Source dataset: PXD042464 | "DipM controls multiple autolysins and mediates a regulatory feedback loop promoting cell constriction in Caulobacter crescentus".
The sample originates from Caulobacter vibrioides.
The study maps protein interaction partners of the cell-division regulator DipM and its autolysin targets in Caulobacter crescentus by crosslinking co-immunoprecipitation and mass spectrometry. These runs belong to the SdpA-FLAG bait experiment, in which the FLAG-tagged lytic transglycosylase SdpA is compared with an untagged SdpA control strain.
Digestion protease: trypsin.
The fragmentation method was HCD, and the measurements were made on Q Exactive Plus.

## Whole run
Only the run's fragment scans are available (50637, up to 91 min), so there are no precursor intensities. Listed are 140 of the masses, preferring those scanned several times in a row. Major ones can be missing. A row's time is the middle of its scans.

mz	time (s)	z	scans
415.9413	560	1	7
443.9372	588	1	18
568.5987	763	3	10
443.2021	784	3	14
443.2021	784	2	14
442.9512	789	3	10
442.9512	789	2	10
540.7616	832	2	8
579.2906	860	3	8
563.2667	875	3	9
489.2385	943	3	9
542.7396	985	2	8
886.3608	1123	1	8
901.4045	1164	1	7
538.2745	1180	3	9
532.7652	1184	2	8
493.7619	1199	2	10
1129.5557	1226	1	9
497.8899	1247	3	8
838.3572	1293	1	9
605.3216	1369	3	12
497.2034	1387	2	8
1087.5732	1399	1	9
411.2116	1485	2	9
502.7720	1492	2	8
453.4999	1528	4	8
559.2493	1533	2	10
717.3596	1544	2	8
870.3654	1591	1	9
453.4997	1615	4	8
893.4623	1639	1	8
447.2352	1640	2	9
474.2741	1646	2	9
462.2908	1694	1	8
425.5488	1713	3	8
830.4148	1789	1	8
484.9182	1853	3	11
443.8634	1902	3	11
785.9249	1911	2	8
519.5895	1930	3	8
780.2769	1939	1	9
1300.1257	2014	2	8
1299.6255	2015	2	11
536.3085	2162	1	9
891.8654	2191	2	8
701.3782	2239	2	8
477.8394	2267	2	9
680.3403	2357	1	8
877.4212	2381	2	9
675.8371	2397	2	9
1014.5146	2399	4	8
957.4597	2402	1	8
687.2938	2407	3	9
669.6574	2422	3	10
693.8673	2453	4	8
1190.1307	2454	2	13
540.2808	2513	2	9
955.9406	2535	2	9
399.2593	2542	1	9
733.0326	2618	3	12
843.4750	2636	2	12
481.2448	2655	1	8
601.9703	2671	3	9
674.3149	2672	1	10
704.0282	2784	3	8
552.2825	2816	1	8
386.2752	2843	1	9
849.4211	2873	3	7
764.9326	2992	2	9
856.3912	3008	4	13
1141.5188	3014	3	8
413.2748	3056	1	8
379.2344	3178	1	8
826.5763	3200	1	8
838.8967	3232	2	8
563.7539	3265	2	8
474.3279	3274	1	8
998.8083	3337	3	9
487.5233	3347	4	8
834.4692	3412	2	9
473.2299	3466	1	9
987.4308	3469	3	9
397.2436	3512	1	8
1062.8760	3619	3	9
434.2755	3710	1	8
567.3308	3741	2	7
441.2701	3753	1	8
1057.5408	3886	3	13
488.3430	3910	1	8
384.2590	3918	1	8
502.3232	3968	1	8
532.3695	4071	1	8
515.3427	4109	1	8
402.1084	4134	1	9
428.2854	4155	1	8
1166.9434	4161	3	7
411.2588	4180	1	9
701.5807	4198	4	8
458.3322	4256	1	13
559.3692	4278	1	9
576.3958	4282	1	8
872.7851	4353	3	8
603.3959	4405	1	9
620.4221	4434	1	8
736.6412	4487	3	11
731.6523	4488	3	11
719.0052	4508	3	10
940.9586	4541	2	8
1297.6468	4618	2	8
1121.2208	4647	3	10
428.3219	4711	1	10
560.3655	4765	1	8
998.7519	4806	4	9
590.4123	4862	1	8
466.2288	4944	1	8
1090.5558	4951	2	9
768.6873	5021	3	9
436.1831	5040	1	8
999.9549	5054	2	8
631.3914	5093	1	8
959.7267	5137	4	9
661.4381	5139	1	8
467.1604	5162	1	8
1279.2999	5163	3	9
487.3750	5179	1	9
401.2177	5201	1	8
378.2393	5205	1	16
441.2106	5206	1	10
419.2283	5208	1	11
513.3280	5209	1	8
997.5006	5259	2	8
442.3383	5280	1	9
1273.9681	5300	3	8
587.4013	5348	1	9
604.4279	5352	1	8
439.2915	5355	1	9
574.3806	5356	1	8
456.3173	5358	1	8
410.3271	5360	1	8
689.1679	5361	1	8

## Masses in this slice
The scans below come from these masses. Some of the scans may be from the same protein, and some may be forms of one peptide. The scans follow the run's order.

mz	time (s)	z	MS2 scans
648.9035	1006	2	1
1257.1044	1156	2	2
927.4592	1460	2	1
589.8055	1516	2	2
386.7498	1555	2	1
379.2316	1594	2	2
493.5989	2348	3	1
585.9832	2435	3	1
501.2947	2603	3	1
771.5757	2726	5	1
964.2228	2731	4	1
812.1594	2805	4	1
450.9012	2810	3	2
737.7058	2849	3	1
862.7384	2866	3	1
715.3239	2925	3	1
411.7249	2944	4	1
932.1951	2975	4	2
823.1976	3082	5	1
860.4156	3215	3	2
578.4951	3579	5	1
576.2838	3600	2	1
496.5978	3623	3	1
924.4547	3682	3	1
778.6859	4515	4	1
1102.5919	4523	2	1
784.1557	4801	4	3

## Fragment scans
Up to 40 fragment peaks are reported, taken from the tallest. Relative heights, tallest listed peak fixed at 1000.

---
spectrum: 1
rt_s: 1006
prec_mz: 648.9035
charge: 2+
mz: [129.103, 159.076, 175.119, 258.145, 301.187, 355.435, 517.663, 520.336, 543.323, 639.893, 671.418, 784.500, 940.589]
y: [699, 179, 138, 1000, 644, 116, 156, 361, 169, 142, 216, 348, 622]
Sequence: TGVVGVLKGGKPGK
P(correct): 0.99
Fragment annotation: 301.187 -> y3, 543.323 -> y6, 671.418 -> y7, 784.500 -> y8, 940.589 -> y10, 520.336 -> y11 2+, 159.076 -> b2, 258.145 -> b3, 129.103 -> y1-H2O, 639.893 -> p-H2O 2+

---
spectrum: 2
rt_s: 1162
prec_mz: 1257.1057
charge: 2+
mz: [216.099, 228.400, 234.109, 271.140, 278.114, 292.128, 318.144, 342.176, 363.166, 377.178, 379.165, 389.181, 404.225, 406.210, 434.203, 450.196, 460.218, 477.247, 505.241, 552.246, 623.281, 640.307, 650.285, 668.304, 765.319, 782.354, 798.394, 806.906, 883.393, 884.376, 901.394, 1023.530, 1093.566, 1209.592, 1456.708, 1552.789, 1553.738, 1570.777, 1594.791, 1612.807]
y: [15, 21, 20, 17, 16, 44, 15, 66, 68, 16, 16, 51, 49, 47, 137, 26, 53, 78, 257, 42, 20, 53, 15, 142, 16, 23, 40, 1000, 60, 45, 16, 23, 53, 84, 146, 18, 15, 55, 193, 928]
Sequence: no peptide assigned

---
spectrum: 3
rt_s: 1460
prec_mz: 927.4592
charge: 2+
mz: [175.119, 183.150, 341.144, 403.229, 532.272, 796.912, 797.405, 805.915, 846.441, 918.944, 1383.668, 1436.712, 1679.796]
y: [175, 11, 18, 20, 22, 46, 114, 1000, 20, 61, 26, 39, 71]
Sequence: GADPIGNGQLNREELDR
P(correct): 0.90
Fragment annotation: 175.119 -> y1, 403.229 -> y3, 532.272 -> y4, 805.915 -> y14 2+, 341.144 -> b4, 1679.796 -> b16, 1383.668 -> y12-NH3, 796.912 -> y14-H2O 2+, 797.405 -> y14-NH3 2+, 918.944 -> p-NH3 2+

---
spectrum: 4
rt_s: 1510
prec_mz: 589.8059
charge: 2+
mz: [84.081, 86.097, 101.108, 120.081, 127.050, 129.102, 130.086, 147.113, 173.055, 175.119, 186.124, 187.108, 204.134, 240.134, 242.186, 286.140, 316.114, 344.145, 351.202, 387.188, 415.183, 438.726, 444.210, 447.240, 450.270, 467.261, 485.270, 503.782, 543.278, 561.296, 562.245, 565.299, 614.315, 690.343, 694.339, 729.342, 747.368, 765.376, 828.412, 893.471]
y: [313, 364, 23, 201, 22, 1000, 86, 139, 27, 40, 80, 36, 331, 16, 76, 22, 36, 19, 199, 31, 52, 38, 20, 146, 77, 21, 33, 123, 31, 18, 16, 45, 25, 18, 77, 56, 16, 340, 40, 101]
Sequence: GDLKAEDVFGK
P(correct): 0.99
Fragment annotation: 147.113 -> y1, 204.134 -> y2, 351.202 -> y3, 450.270 -> y4, 565.299 -> y5, 694.339 -> y6, 765.376 -> y7, 893.471 -> y8, 447.240 -> y8 2+, 503.782 -> y9 2+, 561.296 -> y10 2+, 173.055 -> b2, 286.140 -> b3, 485.270 -> b5, 614.315 -> b6, 729.342 -> b7, 828.412 -> b8, 129.102 -> y1-H2O, 130.086 -> y1-NH3, 186.124 -> y2-H2O, 187.108 -> y2-NH3, 747.368 -> y7-H2O, 438.726 -> y8-NH3 2+, 467.261 -> b5-H2O, 242.186 -> int. LK, 316.114 -> int. AED, 344.145 -> int. EDV, 415.183 -> int. AEDV, 444.210 -> int. KAED, 84.081 -> immonium K-NH3, 86.097 -> immonium L/I, 101.108 -> immonium K, 120.081 -> immonium F

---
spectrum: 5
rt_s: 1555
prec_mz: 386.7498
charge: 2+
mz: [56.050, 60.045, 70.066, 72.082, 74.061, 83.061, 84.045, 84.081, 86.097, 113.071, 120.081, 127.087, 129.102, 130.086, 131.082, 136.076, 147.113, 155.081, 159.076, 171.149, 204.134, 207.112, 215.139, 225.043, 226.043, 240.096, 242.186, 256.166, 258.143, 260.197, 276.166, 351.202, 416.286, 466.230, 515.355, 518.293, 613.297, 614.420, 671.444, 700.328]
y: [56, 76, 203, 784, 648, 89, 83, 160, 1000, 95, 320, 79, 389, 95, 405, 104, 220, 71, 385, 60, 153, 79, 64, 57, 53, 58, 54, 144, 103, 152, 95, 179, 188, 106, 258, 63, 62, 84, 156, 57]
Relative to scan 1, this peptide measures about 524.31 Da lighter. The peaks in common include scan 1's b2 and b3. Shifted by that mass: scan 1's y7 to 147.113 (y1 here), y8 to 260.197 (y2 here), y10 to 416.286 (y4 here).
Sequence: TGVVGVLK
P(correct): 0.99
Fragment annotation: 147.113 -> y1, 260.197 -> y2, 416.286 -> y4, 515.355 -> y5, 614.420 -> y6, 671.444 -> y7, 159.076 -> b2, 258.143 -> b3, 129.102 -> y1-H2O, 130.086 -> y1-NH3, 242.186 -> y2-H2O, 74.061 -> a1, 131.082 -> a2, 256.166 -> int. GVV, 72.082 -> immonium V, 84.081 -> immonium K-NH3, 86.097 -> immonium L/I
Apparently also in the isolation window: ASFDFGK, charge 2, m/z 386.19; its peaks: 204.134 -> y2, 351.202 -> y3, 466.230 -> y4, 613.297 -> y5, 700.328 -> y6

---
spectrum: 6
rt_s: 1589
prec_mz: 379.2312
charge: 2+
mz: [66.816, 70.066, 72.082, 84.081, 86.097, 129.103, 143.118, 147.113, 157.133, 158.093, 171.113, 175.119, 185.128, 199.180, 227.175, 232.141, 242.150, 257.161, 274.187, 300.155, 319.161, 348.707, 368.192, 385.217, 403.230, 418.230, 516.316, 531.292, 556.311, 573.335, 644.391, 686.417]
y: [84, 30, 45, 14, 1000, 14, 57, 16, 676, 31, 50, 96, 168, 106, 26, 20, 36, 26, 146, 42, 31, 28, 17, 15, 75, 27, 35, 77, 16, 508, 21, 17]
Sequence: ALGIEVR
P(correct): 0.99
Fragment annotation: 175.119 -> y1, 274.187 -> y2, 403.230 -> y3, 516.316 -> y4, 573.335 -> y5, 686.417 -> y6, 185.128 -> b2, 242.150 -> b3, 158.093 -> y1-NH3, 257.161 -> y2-NH3, 385.217 -> y3-H2O, 556.311 -> y5-NH3, 157.133 -> a2, 143.118 -> int. LG-CO, 171.113 -> int. LG, 300.155 -> int. GIE, 72.082 -> immonium V, 86.097 -> immonium L/I

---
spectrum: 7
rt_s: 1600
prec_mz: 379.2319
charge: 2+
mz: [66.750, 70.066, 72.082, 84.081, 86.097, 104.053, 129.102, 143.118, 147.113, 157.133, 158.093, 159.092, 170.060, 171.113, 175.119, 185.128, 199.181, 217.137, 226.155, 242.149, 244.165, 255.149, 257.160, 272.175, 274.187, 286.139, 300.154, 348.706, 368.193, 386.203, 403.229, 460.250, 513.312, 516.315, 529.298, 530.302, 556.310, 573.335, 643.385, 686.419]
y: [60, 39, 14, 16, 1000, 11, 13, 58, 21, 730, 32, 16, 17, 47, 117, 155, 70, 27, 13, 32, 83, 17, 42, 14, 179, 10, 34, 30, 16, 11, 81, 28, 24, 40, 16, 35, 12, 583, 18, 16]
Same precursor as scan 6 and at about the same time. Shared peaks include that scan's b2, b3, y1, y2, y3, y4, y5 and y6.
Sequence: ALGIEVR
P(correct): 0.99
Fragment annotation: 175.119 -> y1, 274.187 -> y2, 403.229 -> y3, 516.315 -> y4, 573.335 -> y5, 686.419 -> y6, 185.128 -> b2, 242.149 -> b3, 158.093 -> y1-NH3, 257.160 -> y2-NH3, 386.203 -> y3-NH3, 556.310 -> y5-NH3, 157.133 -> a2, 143.118 -> int. LG-CO, 171.113 -> int. LG, 300.154 -> int. GIE, 72.082 -> immonium V, 86.097 -> immonium L/I

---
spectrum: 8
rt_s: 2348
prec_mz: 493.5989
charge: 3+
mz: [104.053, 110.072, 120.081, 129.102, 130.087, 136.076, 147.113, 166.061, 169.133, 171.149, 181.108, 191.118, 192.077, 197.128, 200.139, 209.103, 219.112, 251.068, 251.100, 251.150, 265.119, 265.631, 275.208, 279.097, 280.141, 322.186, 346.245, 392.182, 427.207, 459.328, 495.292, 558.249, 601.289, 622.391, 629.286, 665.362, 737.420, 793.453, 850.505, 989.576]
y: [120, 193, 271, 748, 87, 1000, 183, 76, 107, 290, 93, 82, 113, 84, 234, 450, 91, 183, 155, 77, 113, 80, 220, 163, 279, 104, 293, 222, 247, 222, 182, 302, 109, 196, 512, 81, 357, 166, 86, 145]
Sequence: AHAFMALDYLAKK
P(correct): 0.99
Fragment annotation: 147.113 -> y1, 275.208 -> y2, 346.245 -> y3, 459.328 -> y4, 622.391 -> y5, 737.420 -> y6, 850.505 -> y7, 209.103 -> b2, 280.141 -> b3, 427.207 -> b4, 558.249 -> b5, 629.286 -> b6, 129.102 -> y1-H2O, 130.087 -> y1-NH3, 181.108 -> a2, 601.289 -> a6, 191.118 -> int. AF-CO, 200.139 -> int. AK, 219.112 -> int. AF, 279.097 -> int. DY, 392.182 -> int. LDY, 104.053 -> immonium M, 110.072 -> immonium H, 120.081 -> immonium F, 136.076 -> immonium Y

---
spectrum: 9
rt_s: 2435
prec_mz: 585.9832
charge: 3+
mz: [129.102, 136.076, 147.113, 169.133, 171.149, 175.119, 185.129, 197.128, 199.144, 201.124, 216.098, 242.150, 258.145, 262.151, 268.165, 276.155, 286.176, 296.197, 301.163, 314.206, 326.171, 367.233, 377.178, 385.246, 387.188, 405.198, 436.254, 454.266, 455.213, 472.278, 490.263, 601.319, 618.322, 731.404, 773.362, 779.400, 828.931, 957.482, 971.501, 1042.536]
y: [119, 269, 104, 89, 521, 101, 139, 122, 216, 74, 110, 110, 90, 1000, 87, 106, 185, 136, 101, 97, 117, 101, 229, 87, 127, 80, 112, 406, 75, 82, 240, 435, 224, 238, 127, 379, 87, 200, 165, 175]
Sequence: VVALRADMDALPVEEK
P(correct): 0.99
Fragment annotation: 147.113 -> y1, 276.155 -> y2, 405.198 -> y3, 601.319 -> y5, 301.163 -> y5 2+, 779.400 -> y14 2+, 828.931 -> y15 2+, 199.144 -> b2, 971.501 -> b9, 1042.536 -> b10, 129.102 -> y1-H2O, 258.145 -> y2-H2O, 387.188 -> y3-H2O, 618.322 -> b12-NH3 2+, 171.149 -> a2, 326.171 -> int. PVE, 455.213 -> int. PVEE

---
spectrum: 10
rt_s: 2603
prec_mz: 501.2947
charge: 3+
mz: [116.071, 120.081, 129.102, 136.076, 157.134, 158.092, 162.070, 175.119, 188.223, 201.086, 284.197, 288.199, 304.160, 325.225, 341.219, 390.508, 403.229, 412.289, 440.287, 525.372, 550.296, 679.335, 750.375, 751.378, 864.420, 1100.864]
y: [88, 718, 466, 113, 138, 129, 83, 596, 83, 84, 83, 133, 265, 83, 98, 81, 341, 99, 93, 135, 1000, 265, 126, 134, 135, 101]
Sequence: LKAIVLNAEFVER
P(correct): 0.98
Fragment annotation: 175.119 -> y1, 304.160 -> y2, 403.229 -> y3, 550.296 -> y4, 679.335 -> y5, 750.375 -> y6, 864.420 -> y7, 525.372 -> b5, 158.092 -> y1-NH3, 201.086 -> int. AE, 284.197 -> int. AIV, 412.289 -> int. KAIV, 440.287 -> int. IVLN, 120.081 -> immonium F

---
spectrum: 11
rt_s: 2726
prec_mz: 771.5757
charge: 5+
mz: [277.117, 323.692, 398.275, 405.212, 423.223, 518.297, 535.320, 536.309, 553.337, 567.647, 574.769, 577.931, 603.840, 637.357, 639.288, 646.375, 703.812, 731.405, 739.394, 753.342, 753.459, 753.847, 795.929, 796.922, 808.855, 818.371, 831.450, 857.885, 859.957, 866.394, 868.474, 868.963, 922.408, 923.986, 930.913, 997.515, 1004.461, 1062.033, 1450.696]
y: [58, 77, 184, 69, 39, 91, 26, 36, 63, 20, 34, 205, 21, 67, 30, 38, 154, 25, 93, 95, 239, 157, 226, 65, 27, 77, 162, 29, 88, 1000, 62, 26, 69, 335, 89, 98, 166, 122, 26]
Sequence: KGIVPEDPTLRPASEAGQFEPEVEEEEEDFRAPR
P(correct): 0.90
Fragment annotation: 646.375 -> y5, 323.692 -> y5 2+, 574.769 -> y9 2+, 639.288 -> y10 2+, 703.812 -> y11 2+, 753.342 -> y12 2+, 866.394 -> y14 2+, 577.931 -> y14 3+, 930.913 -> y15 2+, 1004.461 -> y16 2+, 398.275 -> b4, 739.394 -> b7, 603.840 -> b11 2+, 731.405 -> b14 2+, 795.929 -> b15 2+, 831.450 -> b16 2+, 859.957 -> b17 2+, 923.986 -> b18 2+, 997.515 -> b19 2+, 1062.033 -> b20 2+, 808.855 -> y13-H2O 2+, 857.885 -> y14-NH3 2+, 922.408 -> y15-NH3 2+, 277.117 -> int. FE, 753.847 -> y12 2+ isotope

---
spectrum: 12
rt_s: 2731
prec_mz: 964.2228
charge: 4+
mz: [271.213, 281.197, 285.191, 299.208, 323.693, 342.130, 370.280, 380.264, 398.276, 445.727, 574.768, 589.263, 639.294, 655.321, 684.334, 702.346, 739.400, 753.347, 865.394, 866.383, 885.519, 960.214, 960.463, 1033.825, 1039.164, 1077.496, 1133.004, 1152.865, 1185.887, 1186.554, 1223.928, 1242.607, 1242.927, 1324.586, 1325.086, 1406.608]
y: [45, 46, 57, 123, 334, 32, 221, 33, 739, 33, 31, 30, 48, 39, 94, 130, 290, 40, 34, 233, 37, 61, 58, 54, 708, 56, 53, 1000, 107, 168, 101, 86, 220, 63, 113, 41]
The same neutral mass as scan 11, at another charge and at about the same time. Recurring here: that scan's b4, b7, y5 2+, y9 2+, y10 2+, y12 2+ and y14 2+.
Sequence: KGIVPEDPTLRPASEAGQFEPEVEEEEEDFRAPR
P(correct): 0.90
Fragment annotation: 323.693 -> y5 2+, 445.727 -> y7 2+, 574.768 -> y9 2+, 639.294 -> y10 2+, 1406.608 -> y11, 753.347 -> y12 2+, 866.383 -> y14 2+, 1324.586 -> y23 2+, 1039.164 -> y27 3+, 1077.496 -> y28 3+, 1152.865 -> y30 3+, 1185.887 -> y31 3+, 1242.607 -> y33 3+, 299.208 -> b3, 398.276 -> b4, 739.400 -> b7, 281.197 -> b3-H2O, 380.264 -> b4-H2O, 271.213 -> a3, 370.280 -> a4, 342.130 -> int. PED, 1325.086 -> y23 2+ isotope

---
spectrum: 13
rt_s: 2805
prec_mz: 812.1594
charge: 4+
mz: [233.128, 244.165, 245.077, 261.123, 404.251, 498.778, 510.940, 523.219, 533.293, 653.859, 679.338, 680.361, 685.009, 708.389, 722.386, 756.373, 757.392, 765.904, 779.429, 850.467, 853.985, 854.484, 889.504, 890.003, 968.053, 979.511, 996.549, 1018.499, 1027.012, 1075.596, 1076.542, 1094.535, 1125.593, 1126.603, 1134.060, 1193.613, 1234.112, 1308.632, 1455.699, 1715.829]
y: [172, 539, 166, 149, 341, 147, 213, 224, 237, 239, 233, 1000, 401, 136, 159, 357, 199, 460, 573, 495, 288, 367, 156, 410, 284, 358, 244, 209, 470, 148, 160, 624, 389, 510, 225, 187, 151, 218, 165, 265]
Sequence: KADVPRETVPVNHSPYFDVDEAVFETGVK
P(correct): 0.99
Fragment annotation: 404.251 -> y4, 533.293 -> y5, 680.361 -> y6, 779.429 -> y7, 850.467 -> y8, 979.511 -> y9, 1094.535 -> y10, 1193.613 -> y11, 1308.632 -> y12, 1455.699 -> y13, 1715.829 -> y15, 996.549 -> b9, 498.778 -> b9 2+, 653.859 -> b12 2+, 722.386 -> b13 2+, 765.904 -> b14 2+, 510.940 -> b14 3+, 1027.012 -> b18 2+, 685.009 -> b18 3+, 1076.542 -> b19 2+, 1134.060 -> b20 2+, 756.373 -> b20 3+, 1075.596 -> b10-H2O, 757.392 -> b14-NH3 2+, 1018.499 -> b18-NH3 2+, 233.128 -> int. PY-CO, 245.077 -> int. DE, 261.123 -> int. PY, 523.219 -> int. PYFD

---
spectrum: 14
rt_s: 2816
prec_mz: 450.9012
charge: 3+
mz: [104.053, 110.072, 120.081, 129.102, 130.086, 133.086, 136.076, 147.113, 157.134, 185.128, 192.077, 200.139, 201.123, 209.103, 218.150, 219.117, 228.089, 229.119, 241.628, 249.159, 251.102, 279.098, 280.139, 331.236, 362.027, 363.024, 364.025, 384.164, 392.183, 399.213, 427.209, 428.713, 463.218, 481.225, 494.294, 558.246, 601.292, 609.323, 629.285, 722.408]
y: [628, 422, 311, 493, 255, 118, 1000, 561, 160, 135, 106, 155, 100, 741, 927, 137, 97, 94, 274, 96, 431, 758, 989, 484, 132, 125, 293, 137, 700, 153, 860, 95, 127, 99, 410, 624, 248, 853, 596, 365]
Compared with scan 8, this peptide measures about 128.09 Da lighter. The peaks in common include that scan's b2, b3, b4, b5, b6 and y1. Shifted by that mass: that scan's y3 to 218.150 (y2 here), y4 to 331.236 (y3 here), y5 to 494.294 (y4 here), y6 to 609.323 (y5 here), y7 to 722.408 (y6 here).
Sequence: AHAFMALDYLAK
P(correct): 0.99
Fragment annotation: 147.113 -> y1, 218.150 -> y2, 331.236 -> y3, 494.294 -> y4, 609.323 -> y5, 722.408 -> y6, 209.103 -> b2, 280.139 -> b3, 427.209 -> b4, 558.246 -> b5, 629.285 -> b6, 129.102 -> y1-H2O, 130.086 -> y1-NH3, 200.139 -> y2-H2O, 201.123 -> y2-NH3, 399.213 -> a4, 601.292 -> a6, 157.134 -> int. AL-CO, 185.128 -> int. AL, 229.119 -> int. LD, 251.102 -> int. DY-CO, 279.098 -> int. DY, 392.183 -> int. LDY, 463.218 -> int. ALDY, 104.053 -> immonium M, 110.072 -> immonium H, 120.081 -> immonium F, 136.076 -> immonium Y

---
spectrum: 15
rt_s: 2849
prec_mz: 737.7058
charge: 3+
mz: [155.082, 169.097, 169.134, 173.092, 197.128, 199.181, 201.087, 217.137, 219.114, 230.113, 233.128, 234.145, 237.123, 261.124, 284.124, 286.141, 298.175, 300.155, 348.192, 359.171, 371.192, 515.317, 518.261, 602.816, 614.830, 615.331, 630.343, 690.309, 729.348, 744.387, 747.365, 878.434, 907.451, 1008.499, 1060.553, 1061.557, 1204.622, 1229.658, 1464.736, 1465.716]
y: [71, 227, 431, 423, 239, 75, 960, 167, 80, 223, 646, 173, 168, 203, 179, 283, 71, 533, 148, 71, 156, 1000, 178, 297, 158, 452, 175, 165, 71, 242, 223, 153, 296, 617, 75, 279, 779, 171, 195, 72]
Sequence: AEVAFTQPYPVTYNDPALSK
P(correct): 0.99
Fragment annotation: 234.145 -> y2, 515.317 -> y5, 630.343 -> y6, 744.387 -> y7, 907.451 -> y8, 1008.499 -> y9, 1204.622 -> y11, 602.816 -> y11 2+, 1464.736 -> y13, 201.087 -> b2, 300.155 -> b3, 371.192 -> b4, 518.261 -> b5, 747.365 -> b7, 173.092 -> a2, 169.097 -> int. PA, 169.134 -> int. PV-CO, 197.128 -> int. PV, 219.114 -> int. AF, 230.113 -> int. TQ, 233.128 -> int. PY-CO, 261.124 -> int. PY, 284.124 -> int. DPA, 298.175 -> int. PVT, 690.309 -> int. PVTYND

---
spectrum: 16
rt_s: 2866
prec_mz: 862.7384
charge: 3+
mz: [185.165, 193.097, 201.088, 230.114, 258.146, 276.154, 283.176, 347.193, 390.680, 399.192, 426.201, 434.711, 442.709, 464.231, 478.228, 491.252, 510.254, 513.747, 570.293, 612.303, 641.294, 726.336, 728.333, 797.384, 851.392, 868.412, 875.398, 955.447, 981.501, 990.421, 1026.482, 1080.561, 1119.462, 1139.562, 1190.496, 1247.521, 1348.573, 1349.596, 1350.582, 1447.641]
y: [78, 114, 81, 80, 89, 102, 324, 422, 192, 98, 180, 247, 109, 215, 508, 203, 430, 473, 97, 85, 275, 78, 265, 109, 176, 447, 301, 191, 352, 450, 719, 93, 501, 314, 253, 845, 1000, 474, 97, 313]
Sequence: ASPGKVDDNAALVTGAEDFSMYAEK
P(correct): 0.99
Fragment annotation: 276.154 -> y2, 347.193 -> y3, 510.254 -> y4, 641.294 -> y5, 728.333 -> y6, 875.398 -> y7, 990.421 -> y8, 1119.462 -> y9, 1190.496 -> y10, 1247.521 -> y11, 1348.573 -> y12, 1447.641 -> y13, 442.709 -> b9 2+, 955.447 -> b10, 478.228 -> b10 2+, 1026.482 -> b11, 513.747 -> b11 2+, 1139.562 -> b12, 570.293 -> b12 2+, 258.146 -> y2-H2O, 201.088 -> int. AE, 230.114 -> int. TGA, 283.176 -> int. PGK

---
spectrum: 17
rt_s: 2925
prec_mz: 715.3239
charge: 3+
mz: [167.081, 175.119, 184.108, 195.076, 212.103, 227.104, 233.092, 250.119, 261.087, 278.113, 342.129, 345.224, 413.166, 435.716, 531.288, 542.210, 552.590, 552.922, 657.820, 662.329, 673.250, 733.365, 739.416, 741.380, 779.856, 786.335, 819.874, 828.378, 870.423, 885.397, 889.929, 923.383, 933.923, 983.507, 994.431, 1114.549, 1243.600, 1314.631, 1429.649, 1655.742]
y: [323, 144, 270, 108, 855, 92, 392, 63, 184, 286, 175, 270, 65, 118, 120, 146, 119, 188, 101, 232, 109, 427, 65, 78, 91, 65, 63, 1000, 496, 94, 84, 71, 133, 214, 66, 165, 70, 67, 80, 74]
Sequence: YNPNPEDAEMLHAMADAVR
P(correct): 0.99
Fragment annotation: 175.119 -> y1, 345.224 -> y3, 531.288 -> y5, 662.329 -> y6, 733.365 -> y7, 870.423 -> y8, 435.716 -> y8 2+, 983.507 -> y9, 1114.549 -> y10, 1243.600 -> y11, 1314.631 -> y12, 657.820 -> y12 2+, 1429.649 -> y13, 779.856 -> y14 2+, 1655.742 -> y15, 828.378 -> y15 2+, 885.397 -> y16 2+, 933.923 -> y17 2+, 278.113 -> b2, 819.874 -> y15-NH3 2+, 261.087 -> b2-NH3, 250.119 -> a2, 184.108 -> int. NP-CO, 212.103 -> int. NP, 227.104 -> int. PE, 342.129 -> int. PED, 413.166 -> int. PEDA, 542.210 -> int. PEDAE, 673.250 -> int. PEDAEM

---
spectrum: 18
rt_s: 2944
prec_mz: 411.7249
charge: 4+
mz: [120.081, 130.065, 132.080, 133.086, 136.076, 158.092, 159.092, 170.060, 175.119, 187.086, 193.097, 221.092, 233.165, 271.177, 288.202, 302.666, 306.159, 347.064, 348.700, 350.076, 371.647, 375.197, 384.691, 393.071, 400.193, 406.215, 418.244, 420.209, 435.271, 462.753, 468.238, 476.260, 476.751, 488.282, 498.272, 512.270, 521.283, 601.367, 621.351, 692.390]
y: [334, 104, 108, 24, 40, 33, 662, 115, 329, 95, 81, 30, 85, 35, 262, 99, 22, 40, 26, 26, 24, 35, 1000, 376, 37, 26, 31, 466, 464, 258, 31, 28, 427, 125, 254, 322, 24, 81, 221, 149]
Sequence: RQDRPDAIAWFLR
P(correct): 0.99
Fragment annotation: 175.119 -> y1, 288.202 -> y2, 435.271 -> y3, 621.351 -> y4, 692.390 -> y5, 400.193 -> b3, 384.691 -> b6 2+, 420.209 -> b7 2+, 476.751 -> b8 2+, 512.270 -> b9 2+, 158.092 -> y1-NH3, 271.177 -> y2-NH3, 418.244 -> y3-NH3, 302.666 -> y4-NH3 2+, 468.238 -> b8-NH3 2+, 120.081 -> immonium F, 159.092 -> immonium W

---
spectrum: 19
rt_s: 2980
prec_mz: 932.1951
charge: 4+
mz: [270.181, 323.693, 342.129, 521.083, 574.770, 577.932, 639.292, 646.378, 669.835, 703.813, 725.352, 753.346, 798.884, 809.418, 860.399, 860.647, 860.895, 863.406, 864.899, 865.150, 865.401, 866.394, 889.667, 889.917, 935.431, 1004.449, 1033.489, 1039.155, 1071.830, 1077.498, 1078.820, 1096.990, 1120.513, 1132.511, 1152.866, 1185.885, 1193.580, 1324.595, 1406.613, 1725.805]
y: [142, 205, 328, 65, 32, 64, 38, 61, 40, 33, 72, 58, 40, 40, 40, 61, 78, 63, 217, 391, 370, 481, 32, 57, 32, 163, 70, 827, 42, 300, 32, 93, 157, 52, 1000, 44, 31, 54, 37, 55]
Against scan 11, this peptide measures about 128.09 Da lighter. Shared peaks include that scan's y5 2+, y9 2+, y10 2+, y11 2+, y12 2+, y14 2+, y14 3+ and y16 2+. Moved by the same mass: scan 11's b4 to 270.181 (b3 here).
Sequence: GIVPEDPTLRPASEAGQFEPEVEEEEEDFRAPR
P(correct): 0.99
Fragment annotation: 646.378 -> y5, 323.693 -> y5 2+, 574.770 -> y9 2+, 639.292 -> y10 2+, 1406.613 -> y11, 703.813 -> y11 2+, 753.346 -> y12 2+, 866.394 -> y14 2+, 577.932 -> y14 3+, 1004.449 -> y16 2+, 1096.990 -> y18 2+, 1132.511 -> y19 2+, 1324.595 -> y23 2+, 935.431 -> y24 3+, 1039.155 -> y27 3+, 1077.498 -> y28 3+, 1120.513 -> y29 3+, 1152.866 -> y30 3+, 864.899 -> y30 4+, 1185.885 -> y31 3+, 889.667 -> y31 4+, 270.181 -> b3, 342.129 -> int. PED, 865.150 -> y30 4+ isotope, 865.401 -> y30 4+ 2nd isotope, 889.917 -> y31 4+ isotope

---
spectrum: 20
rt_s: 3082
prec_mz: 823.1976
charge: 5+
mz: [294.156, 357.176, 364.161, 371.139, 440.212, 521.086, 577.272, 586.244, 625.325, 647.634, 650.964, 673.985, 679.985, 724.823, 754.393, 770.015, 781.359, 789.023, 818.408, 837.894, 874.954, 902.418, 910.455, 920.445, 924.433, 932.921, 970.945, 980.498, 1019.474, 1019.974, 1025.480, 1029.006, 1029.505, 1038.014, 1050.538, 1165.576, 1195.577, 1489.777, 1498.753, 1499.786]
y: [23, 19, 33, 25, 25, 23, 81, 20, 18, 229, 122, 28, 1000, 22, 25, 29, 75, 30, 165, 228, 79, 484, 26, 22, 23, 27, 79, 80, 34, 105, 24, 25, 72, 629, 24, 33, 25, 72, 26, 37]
Sequence: DGALDNPKVDAVFGVHIGPGDPHELNYRPEGFYASSDR
P(correct): 0.90
Fragment annotation: 781.359 -> y13 2+, 837.894 -> y14 2+, 970.945 -> y16 2+, 647.634 -> y16 3+, 1019.474 -> y17 2+, 679.985 -> y17 3+, 357.176 -> b4, 586.244 -> b6, 910.455 -> b9, 1025.480 -> b10, 1498.753 -> b15, 818.408 -> b16 2+, 874.954 -> b17 2+, 980.498 -> b20 2+, 1038.014 -> b21 2+, 1029.006 -> b21-H2O 2+, 1029.505 -> b21-NH3 2+, 294.156 -> int. GVH, 364.161 -> int. PHE, 440.212 -> int. LDNP

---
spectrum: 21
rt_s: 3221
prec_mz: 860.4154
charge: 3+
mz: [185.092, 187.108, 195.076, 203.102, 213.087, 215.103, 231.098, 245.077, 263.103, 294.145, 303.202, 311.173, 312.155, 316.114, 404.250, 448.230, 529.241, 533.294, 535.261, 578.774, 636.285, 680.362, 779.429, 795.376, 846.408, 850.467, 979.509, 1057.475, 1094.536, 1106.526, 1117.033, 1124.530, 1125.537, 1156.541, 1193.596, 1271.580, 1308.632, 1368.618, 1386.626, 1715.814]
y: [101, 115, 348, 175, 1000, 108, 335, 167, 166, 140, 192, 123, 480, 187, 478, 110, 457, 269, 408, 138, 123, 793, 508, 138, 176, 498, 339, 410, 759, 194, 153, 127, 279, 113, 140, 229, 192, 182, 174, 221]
Relative to scan 13, the neutral mass is about 666.38 Da lighter. Shared peaks include scan 13's y6, y7, y8, y9, y10, y11, y12 and y15.
Sequence: ETVPVNHSPYFDVDEAVFETGVK
P(correct): 0.99
Fragment annotation: 303.202 -> y3, 404.250 -> y4, 533.294 -> y5, 680.362 -> y6, 779.429 -> y7, 850.467 -> y8, 979.509 -> y9, 1094.536 -> y10, 1193.596 -> y11, 1308.632 -> y12, 1715.814 -> y15, 1125.537 -> y20 2+, 231.098 -> b2, 1124.530 -> b10, 1386.626 -> b12, 1117.033 -> y20-NH3 2+, 213.087 -> b2-H2O, 312.155 -> b3-H2O, 846.408 -> b8-H2O, 1106.526 -> b10-H2O, 1368.618 -> b12-H2O, 203.102 -> a2, 185.092 -> int. SP, 187.108 -> int. DV-CO, 215.103 -> int. DV, 245.077 -> int. DE, 263.103 -> int. FD, 311.173 -> int. PVN, 316.114 -> int. DEA, 448.230 -> int. PVNH, 535.261 -> int. PVNHS

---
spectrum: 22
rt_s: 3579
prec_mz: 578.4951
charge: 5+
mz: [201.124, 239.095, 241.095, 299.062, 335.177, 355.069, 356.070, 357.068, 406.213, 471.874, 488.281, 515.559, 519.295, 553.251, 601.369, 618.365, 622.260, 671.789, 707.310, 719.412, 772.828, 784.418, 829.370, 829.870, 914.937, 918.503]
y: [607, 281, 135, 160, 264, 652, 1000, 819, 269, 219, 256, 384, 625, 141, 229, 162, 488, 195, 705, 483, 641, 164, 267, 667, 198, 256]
Sequence: TVPVMHAC[+57.0215]GHDTHVAMLLGAATVLAGMK
P(correct): 0.90
Fragment annotation: 335.177 -> y3, 406.213 -> y4, 519.295 -> y5, 618.365 -> y6, 719.412 -> y7, 918.503 -> y10, 201.124 -> b2

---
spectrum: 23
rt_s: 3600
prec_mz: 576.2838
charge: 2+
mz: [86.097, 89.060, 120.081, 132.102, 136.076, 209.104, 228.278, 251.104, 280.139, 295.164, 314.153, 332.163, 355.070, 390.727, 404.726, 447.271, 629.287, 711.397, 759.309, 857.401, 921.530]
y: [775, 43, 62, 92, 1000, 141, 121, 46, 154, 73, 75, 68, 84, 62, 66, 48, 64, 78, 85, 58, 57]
Compared with scan 14, the neutral mass is about 199.13 Da lighter. Recurring here: scan 14's b2, b3 and b6. Moved by the same mass: that scan's y3 to 132.102 (y1 here), y4 to 295.164 (y2 here).
Sequence: AHAFMALDYL
P(correct): 0.99
Fragment annotation: 132.102 -> y1, 295.164 -> y2, 209.104 -> b2, 280.139 -> b3, 629.287 -> b6, 857.401 -> b8, 86.097 -> immonium L/I, 120.081 -> immonium F, 136.076 -> immonium Y

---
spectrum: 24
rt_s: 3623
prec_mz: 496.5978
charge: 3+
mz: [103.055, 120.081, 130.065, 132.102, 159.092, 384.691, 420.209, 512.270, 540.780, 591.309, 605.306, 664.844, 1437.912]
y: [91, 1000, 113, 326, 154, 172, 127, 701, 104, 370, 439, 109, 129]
Compared with scan 18, this peptide measures about 156.10 Da lighter. Recurring here: that scan's b6 2+, b7 2+ and b9 2+. Moved by the same mass: scan 18's y2 to 132.102 (y1 here).
Sequence: RQDRPDAIAWFL
P(correct): 0.90
Fragment annotation: 132.102 -> y1, 384.691 -> b6 2+, 420.209 -> b7 2+, 512.270 -> b9 2+, 605.306 -> b10 2+, 120.081 -> immonium F, 159.092 -> immonium W

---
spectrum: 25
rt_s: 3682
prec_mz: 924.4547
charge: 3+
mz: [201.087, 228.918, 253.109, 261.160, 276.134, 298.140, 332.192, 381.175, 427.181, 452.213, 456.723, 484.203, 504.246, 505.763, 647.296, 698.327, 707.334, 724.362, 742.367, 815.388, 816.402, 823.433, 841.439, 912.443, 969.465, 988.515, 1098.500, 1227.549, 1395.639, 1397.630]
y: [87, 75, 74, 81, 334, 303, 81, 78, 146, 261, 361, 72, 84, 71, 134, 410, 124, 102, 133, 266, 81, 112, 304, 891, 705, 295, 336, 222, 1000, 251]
Sequence: QDIQGTVVFIFQPAEEGPPAGEEGGAK
P(correct): 0.90
Fragment annotation: 332.192 -> y4, 647.296 -> y7, 815.388 -> y9, 912.443 -> y10, 456.723 -> y10 2+, 969.465 -> y11, 1098.500 -> y12, 1227.549 -> y13, 1395.639 -> y15, 698.327 -> y15 2+, 742.367 -> b7, 841.439 -> b8, 988.515 -> b9, 724.362 -> b7-H2O, 823.433 -> b8-H2O, 201.087 -> int. AE, 261.160 -> int. FI, 276.134 -> int. FQ, 298.140 -> int. PAE, 381.175 -> int. EGPP, 427.181 -> int. PAEE, 452.213 -> int. PPAGE, 484.203 -> int. PAEEG

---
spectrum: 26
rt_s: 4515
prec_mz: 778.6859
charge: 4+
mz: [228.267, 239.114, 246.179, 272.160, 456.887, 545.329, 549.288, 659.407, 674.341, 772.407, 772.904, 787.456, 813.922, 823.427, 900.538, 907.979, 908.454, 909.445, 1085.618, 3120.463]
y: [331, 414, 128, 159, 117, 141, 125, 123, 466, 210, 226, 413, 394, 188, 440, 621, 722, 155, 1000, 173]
Sequence: THWNAANIKPVDPVTLGLVGQLELDALVK
P(correct): 0.90
Fragment annotation: 246.179 -> y2, 545.329 -> y5, 787.456 -> y7, 900.538 -> y8, 1085.618 -> y10, 239.114 -> b2, 674.341 -> b12 2+, 772.407 -> b14 2+, 907.979 -> b17 2+, 813.922 -> b15-H2O 2+, 272.160 -> int. TLG, 772.904 -> b14 2+ isotope

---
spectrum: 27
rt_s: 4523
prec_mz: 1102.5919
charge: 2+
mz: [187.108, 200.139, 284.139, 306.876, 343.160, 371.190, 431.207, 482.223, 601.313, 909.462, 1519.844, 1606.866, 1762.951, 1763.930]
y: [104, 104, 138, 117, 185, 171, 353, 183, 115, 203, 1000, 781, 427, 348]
Sequence: QVDVGVSPSVLTIATINMGFR
P(correct): 0.90
Fragment annotation: 909.462 -> y8, 1519.844 -> y14, 1606.866 -> y15, 1762.951 -> y17, 343.160 -> b3, 482.223 -> b5-NH3, 200.139 -> a2, 187.108 -> int. VS, 371.190 -> int. VDVG

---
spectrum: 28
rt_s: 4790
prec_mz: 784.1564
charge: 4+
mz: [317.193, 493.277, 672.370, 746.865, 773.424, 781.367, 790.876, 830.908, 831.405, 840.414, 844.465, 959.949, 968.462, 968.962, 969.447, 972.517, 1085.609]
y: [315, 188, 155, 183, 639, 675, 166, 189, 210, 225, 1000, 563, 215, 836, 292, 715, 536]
Sequence: QTHGARPWAGIDMASVAADIIQATNQIAAR
P(correct): 0.90
Fragment annotation: 317.193 -> y3, 672.370 -> y6, 773.424 -> y7, 844.465 -> y8, 972.517 -> y9, 1085.609 -> y10, 746.865 -> b14 2+, 968.462 -> b19 2+, 781.367 -> b15-H2O 2+, 830.908 -> b16-H2O 2+, 831.405 -> b16-NH3 2+, 959.949 -> b19-NH3 2+

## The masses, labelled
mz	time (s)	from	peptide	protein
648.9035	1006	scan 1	TGVVGVLKGGKPGK	N-acyl-L-amino acid amidohydrolase (A0A0H3C9C6)
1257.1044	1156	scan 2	unknown	-
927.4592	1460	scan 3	GADPIGNGQLNREELDR	Conserved hypothetical cytosolic protein (A0A0H3CET9)
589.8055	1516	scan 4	GDLKAEDVFGK	Conserved hypothetical cytosolic protein (A0A0H3CET9)
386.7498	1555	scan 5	TGVVGVLK	N-acyl-L-amino acid amidohydrolase (A0A0H3C9C6)
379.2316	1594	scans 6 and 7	ALGIEVR	N-acyl-L-amino acid amidohydrolase (A0A0H3C9C6)
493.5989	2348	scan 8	AHAFMALDYLAKK	N-acyl-L-amino acid amidohydrolase (A0A0H3C9C6)
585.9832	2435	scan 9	VVALRADMDALPVEEK	N-acyl-L-amino acid amidohydrolase (A0A0H3C9C6)
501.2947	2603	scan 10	LKAIVLNAEFVER	Phosphomannomutase/phosphoglucomutase (A0A0H3CAF5)
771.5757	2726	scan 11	KGIVPEDPTLRPASEAGQFEPEVEEEEEDFRAPR	Conserved hypothetical cytosolic protein (A0A0H3CET9)
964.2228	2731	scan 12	KGIVPEDPTLRPASEAGQFEPEVEEEEEDFRAPR	Conserved hypothetical cytosolic protein (A0A0H3CET9)
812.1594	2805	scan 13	KADVPRETVPVNHSPYFDVDEAVFETGVK	N-acyl-L-amino acid amidohydrolase (A0A0H3C9C6)
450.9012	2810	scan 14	AHAFMALDYLAK	N-acyl-L-amino acid amidohydrolase (A0A0H3C9C6)
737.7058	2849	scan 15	AEVAFTQPYPVTYNDPALSK	N-acyl-L-amino acid amidohydrolase (A0A0H3C9C6)
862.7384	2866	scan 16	ASPGKVDDNAALVTGAEDFSMYAEK	N-acyl-L-amino acid amidohydrolase (A0A0H3C9C6)
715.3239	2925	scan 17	YNPNPEDAEMLHAMADAVR	Phosphomannomutase/phosphoglucomutase (A0A0H3CAF5)
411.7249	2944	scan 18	RQDRPDAIAWFLR	Conserved hypothetical cytosolic protein (A0A0H3CET9)
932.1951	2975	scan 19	GIVPEDPTLRPASEAGQFEPEVEEEEEDFRAPR	Conserved hypothetical cytosolic protein (A0A0H3CET9)
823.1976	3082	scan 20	DGALDNPKVDAVFGVHIGPGDPHELNYRPEGFYASSDR	N-acyl-L-amino acid amidohydrolase (A0A0H3C9C6)
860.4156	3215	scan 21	ETVPVNHSPYFDVDEAVFETGVK	N-acyl-L-amino acid amidohydrolase (A0A0H3C9C6)
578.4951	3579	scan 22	TVPVMHAC[+57.0215]GHDTHVAMLLGAATVLAGMK	N-acyl-L-amino acid amidohydrolase (A0A0H3C9C6)
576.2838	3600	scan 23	AHAFMALDYL	N-acyl-L-amino acid amidohydrolase (A0A0H3C9C6)
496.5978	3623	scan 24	RQDRPDAIAWFL	Conserved hypothetical cytosolic protein (A0A0H3CET9)
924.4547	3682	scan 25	QDIQGTVVFIFQPAEEGPPAGEEGGAK	N-acyl-L-amino acid amidohydrolase (A0A0H3C9C6)
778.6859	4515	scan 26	THWNAANIKPVDPVTLGLVGQLELDALVK	Conserved hypothetical cytosolic protein (A0A0H3CET9)
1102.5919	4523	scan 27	QVDVGVSPSVLTIATINMGFR	N-acyl-L-amino acid amidohydrolase (A0A0H3C9C6)
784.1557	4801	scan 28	QTHGARPWAGIDMASVAADIIQATNQIAAR	N-acyl-L-amino acid amidohydrolase (A0A0H3C9C6)

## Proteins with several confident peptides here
- Scans 1, 5, 6, 7, 8, 9, 13, 14, 15, 16, 20, 21, 22, 23, 25, 27 and 28: 16 peptides of N-acyl-L-amino acid amidohydrolase (CCNA_02540, A0A0H3C9C6). These scans cover residues 70-76, 82-111, 128-182, 187-224, 233-283, 327-346, 355-379 and 391-432 of its 432 residues.
- Scans 3, 4, 11, 12, 18, 19, 24 and 26: 7 peptides of Conserved hypothetical cytosolic protein (CCNA_03401, A0A0H3CET9). These scans cover residues 50-66, 101-113, 141-169 and 182-226 of its 237 residues.
- Scans 10 and 17: 2 peptides of Phosphomannomutase/phosphoglucomutase (CCNA_02347, A0A0H3CAF5). These scans cover residues 148-160 and 230-248 of its 498 residues.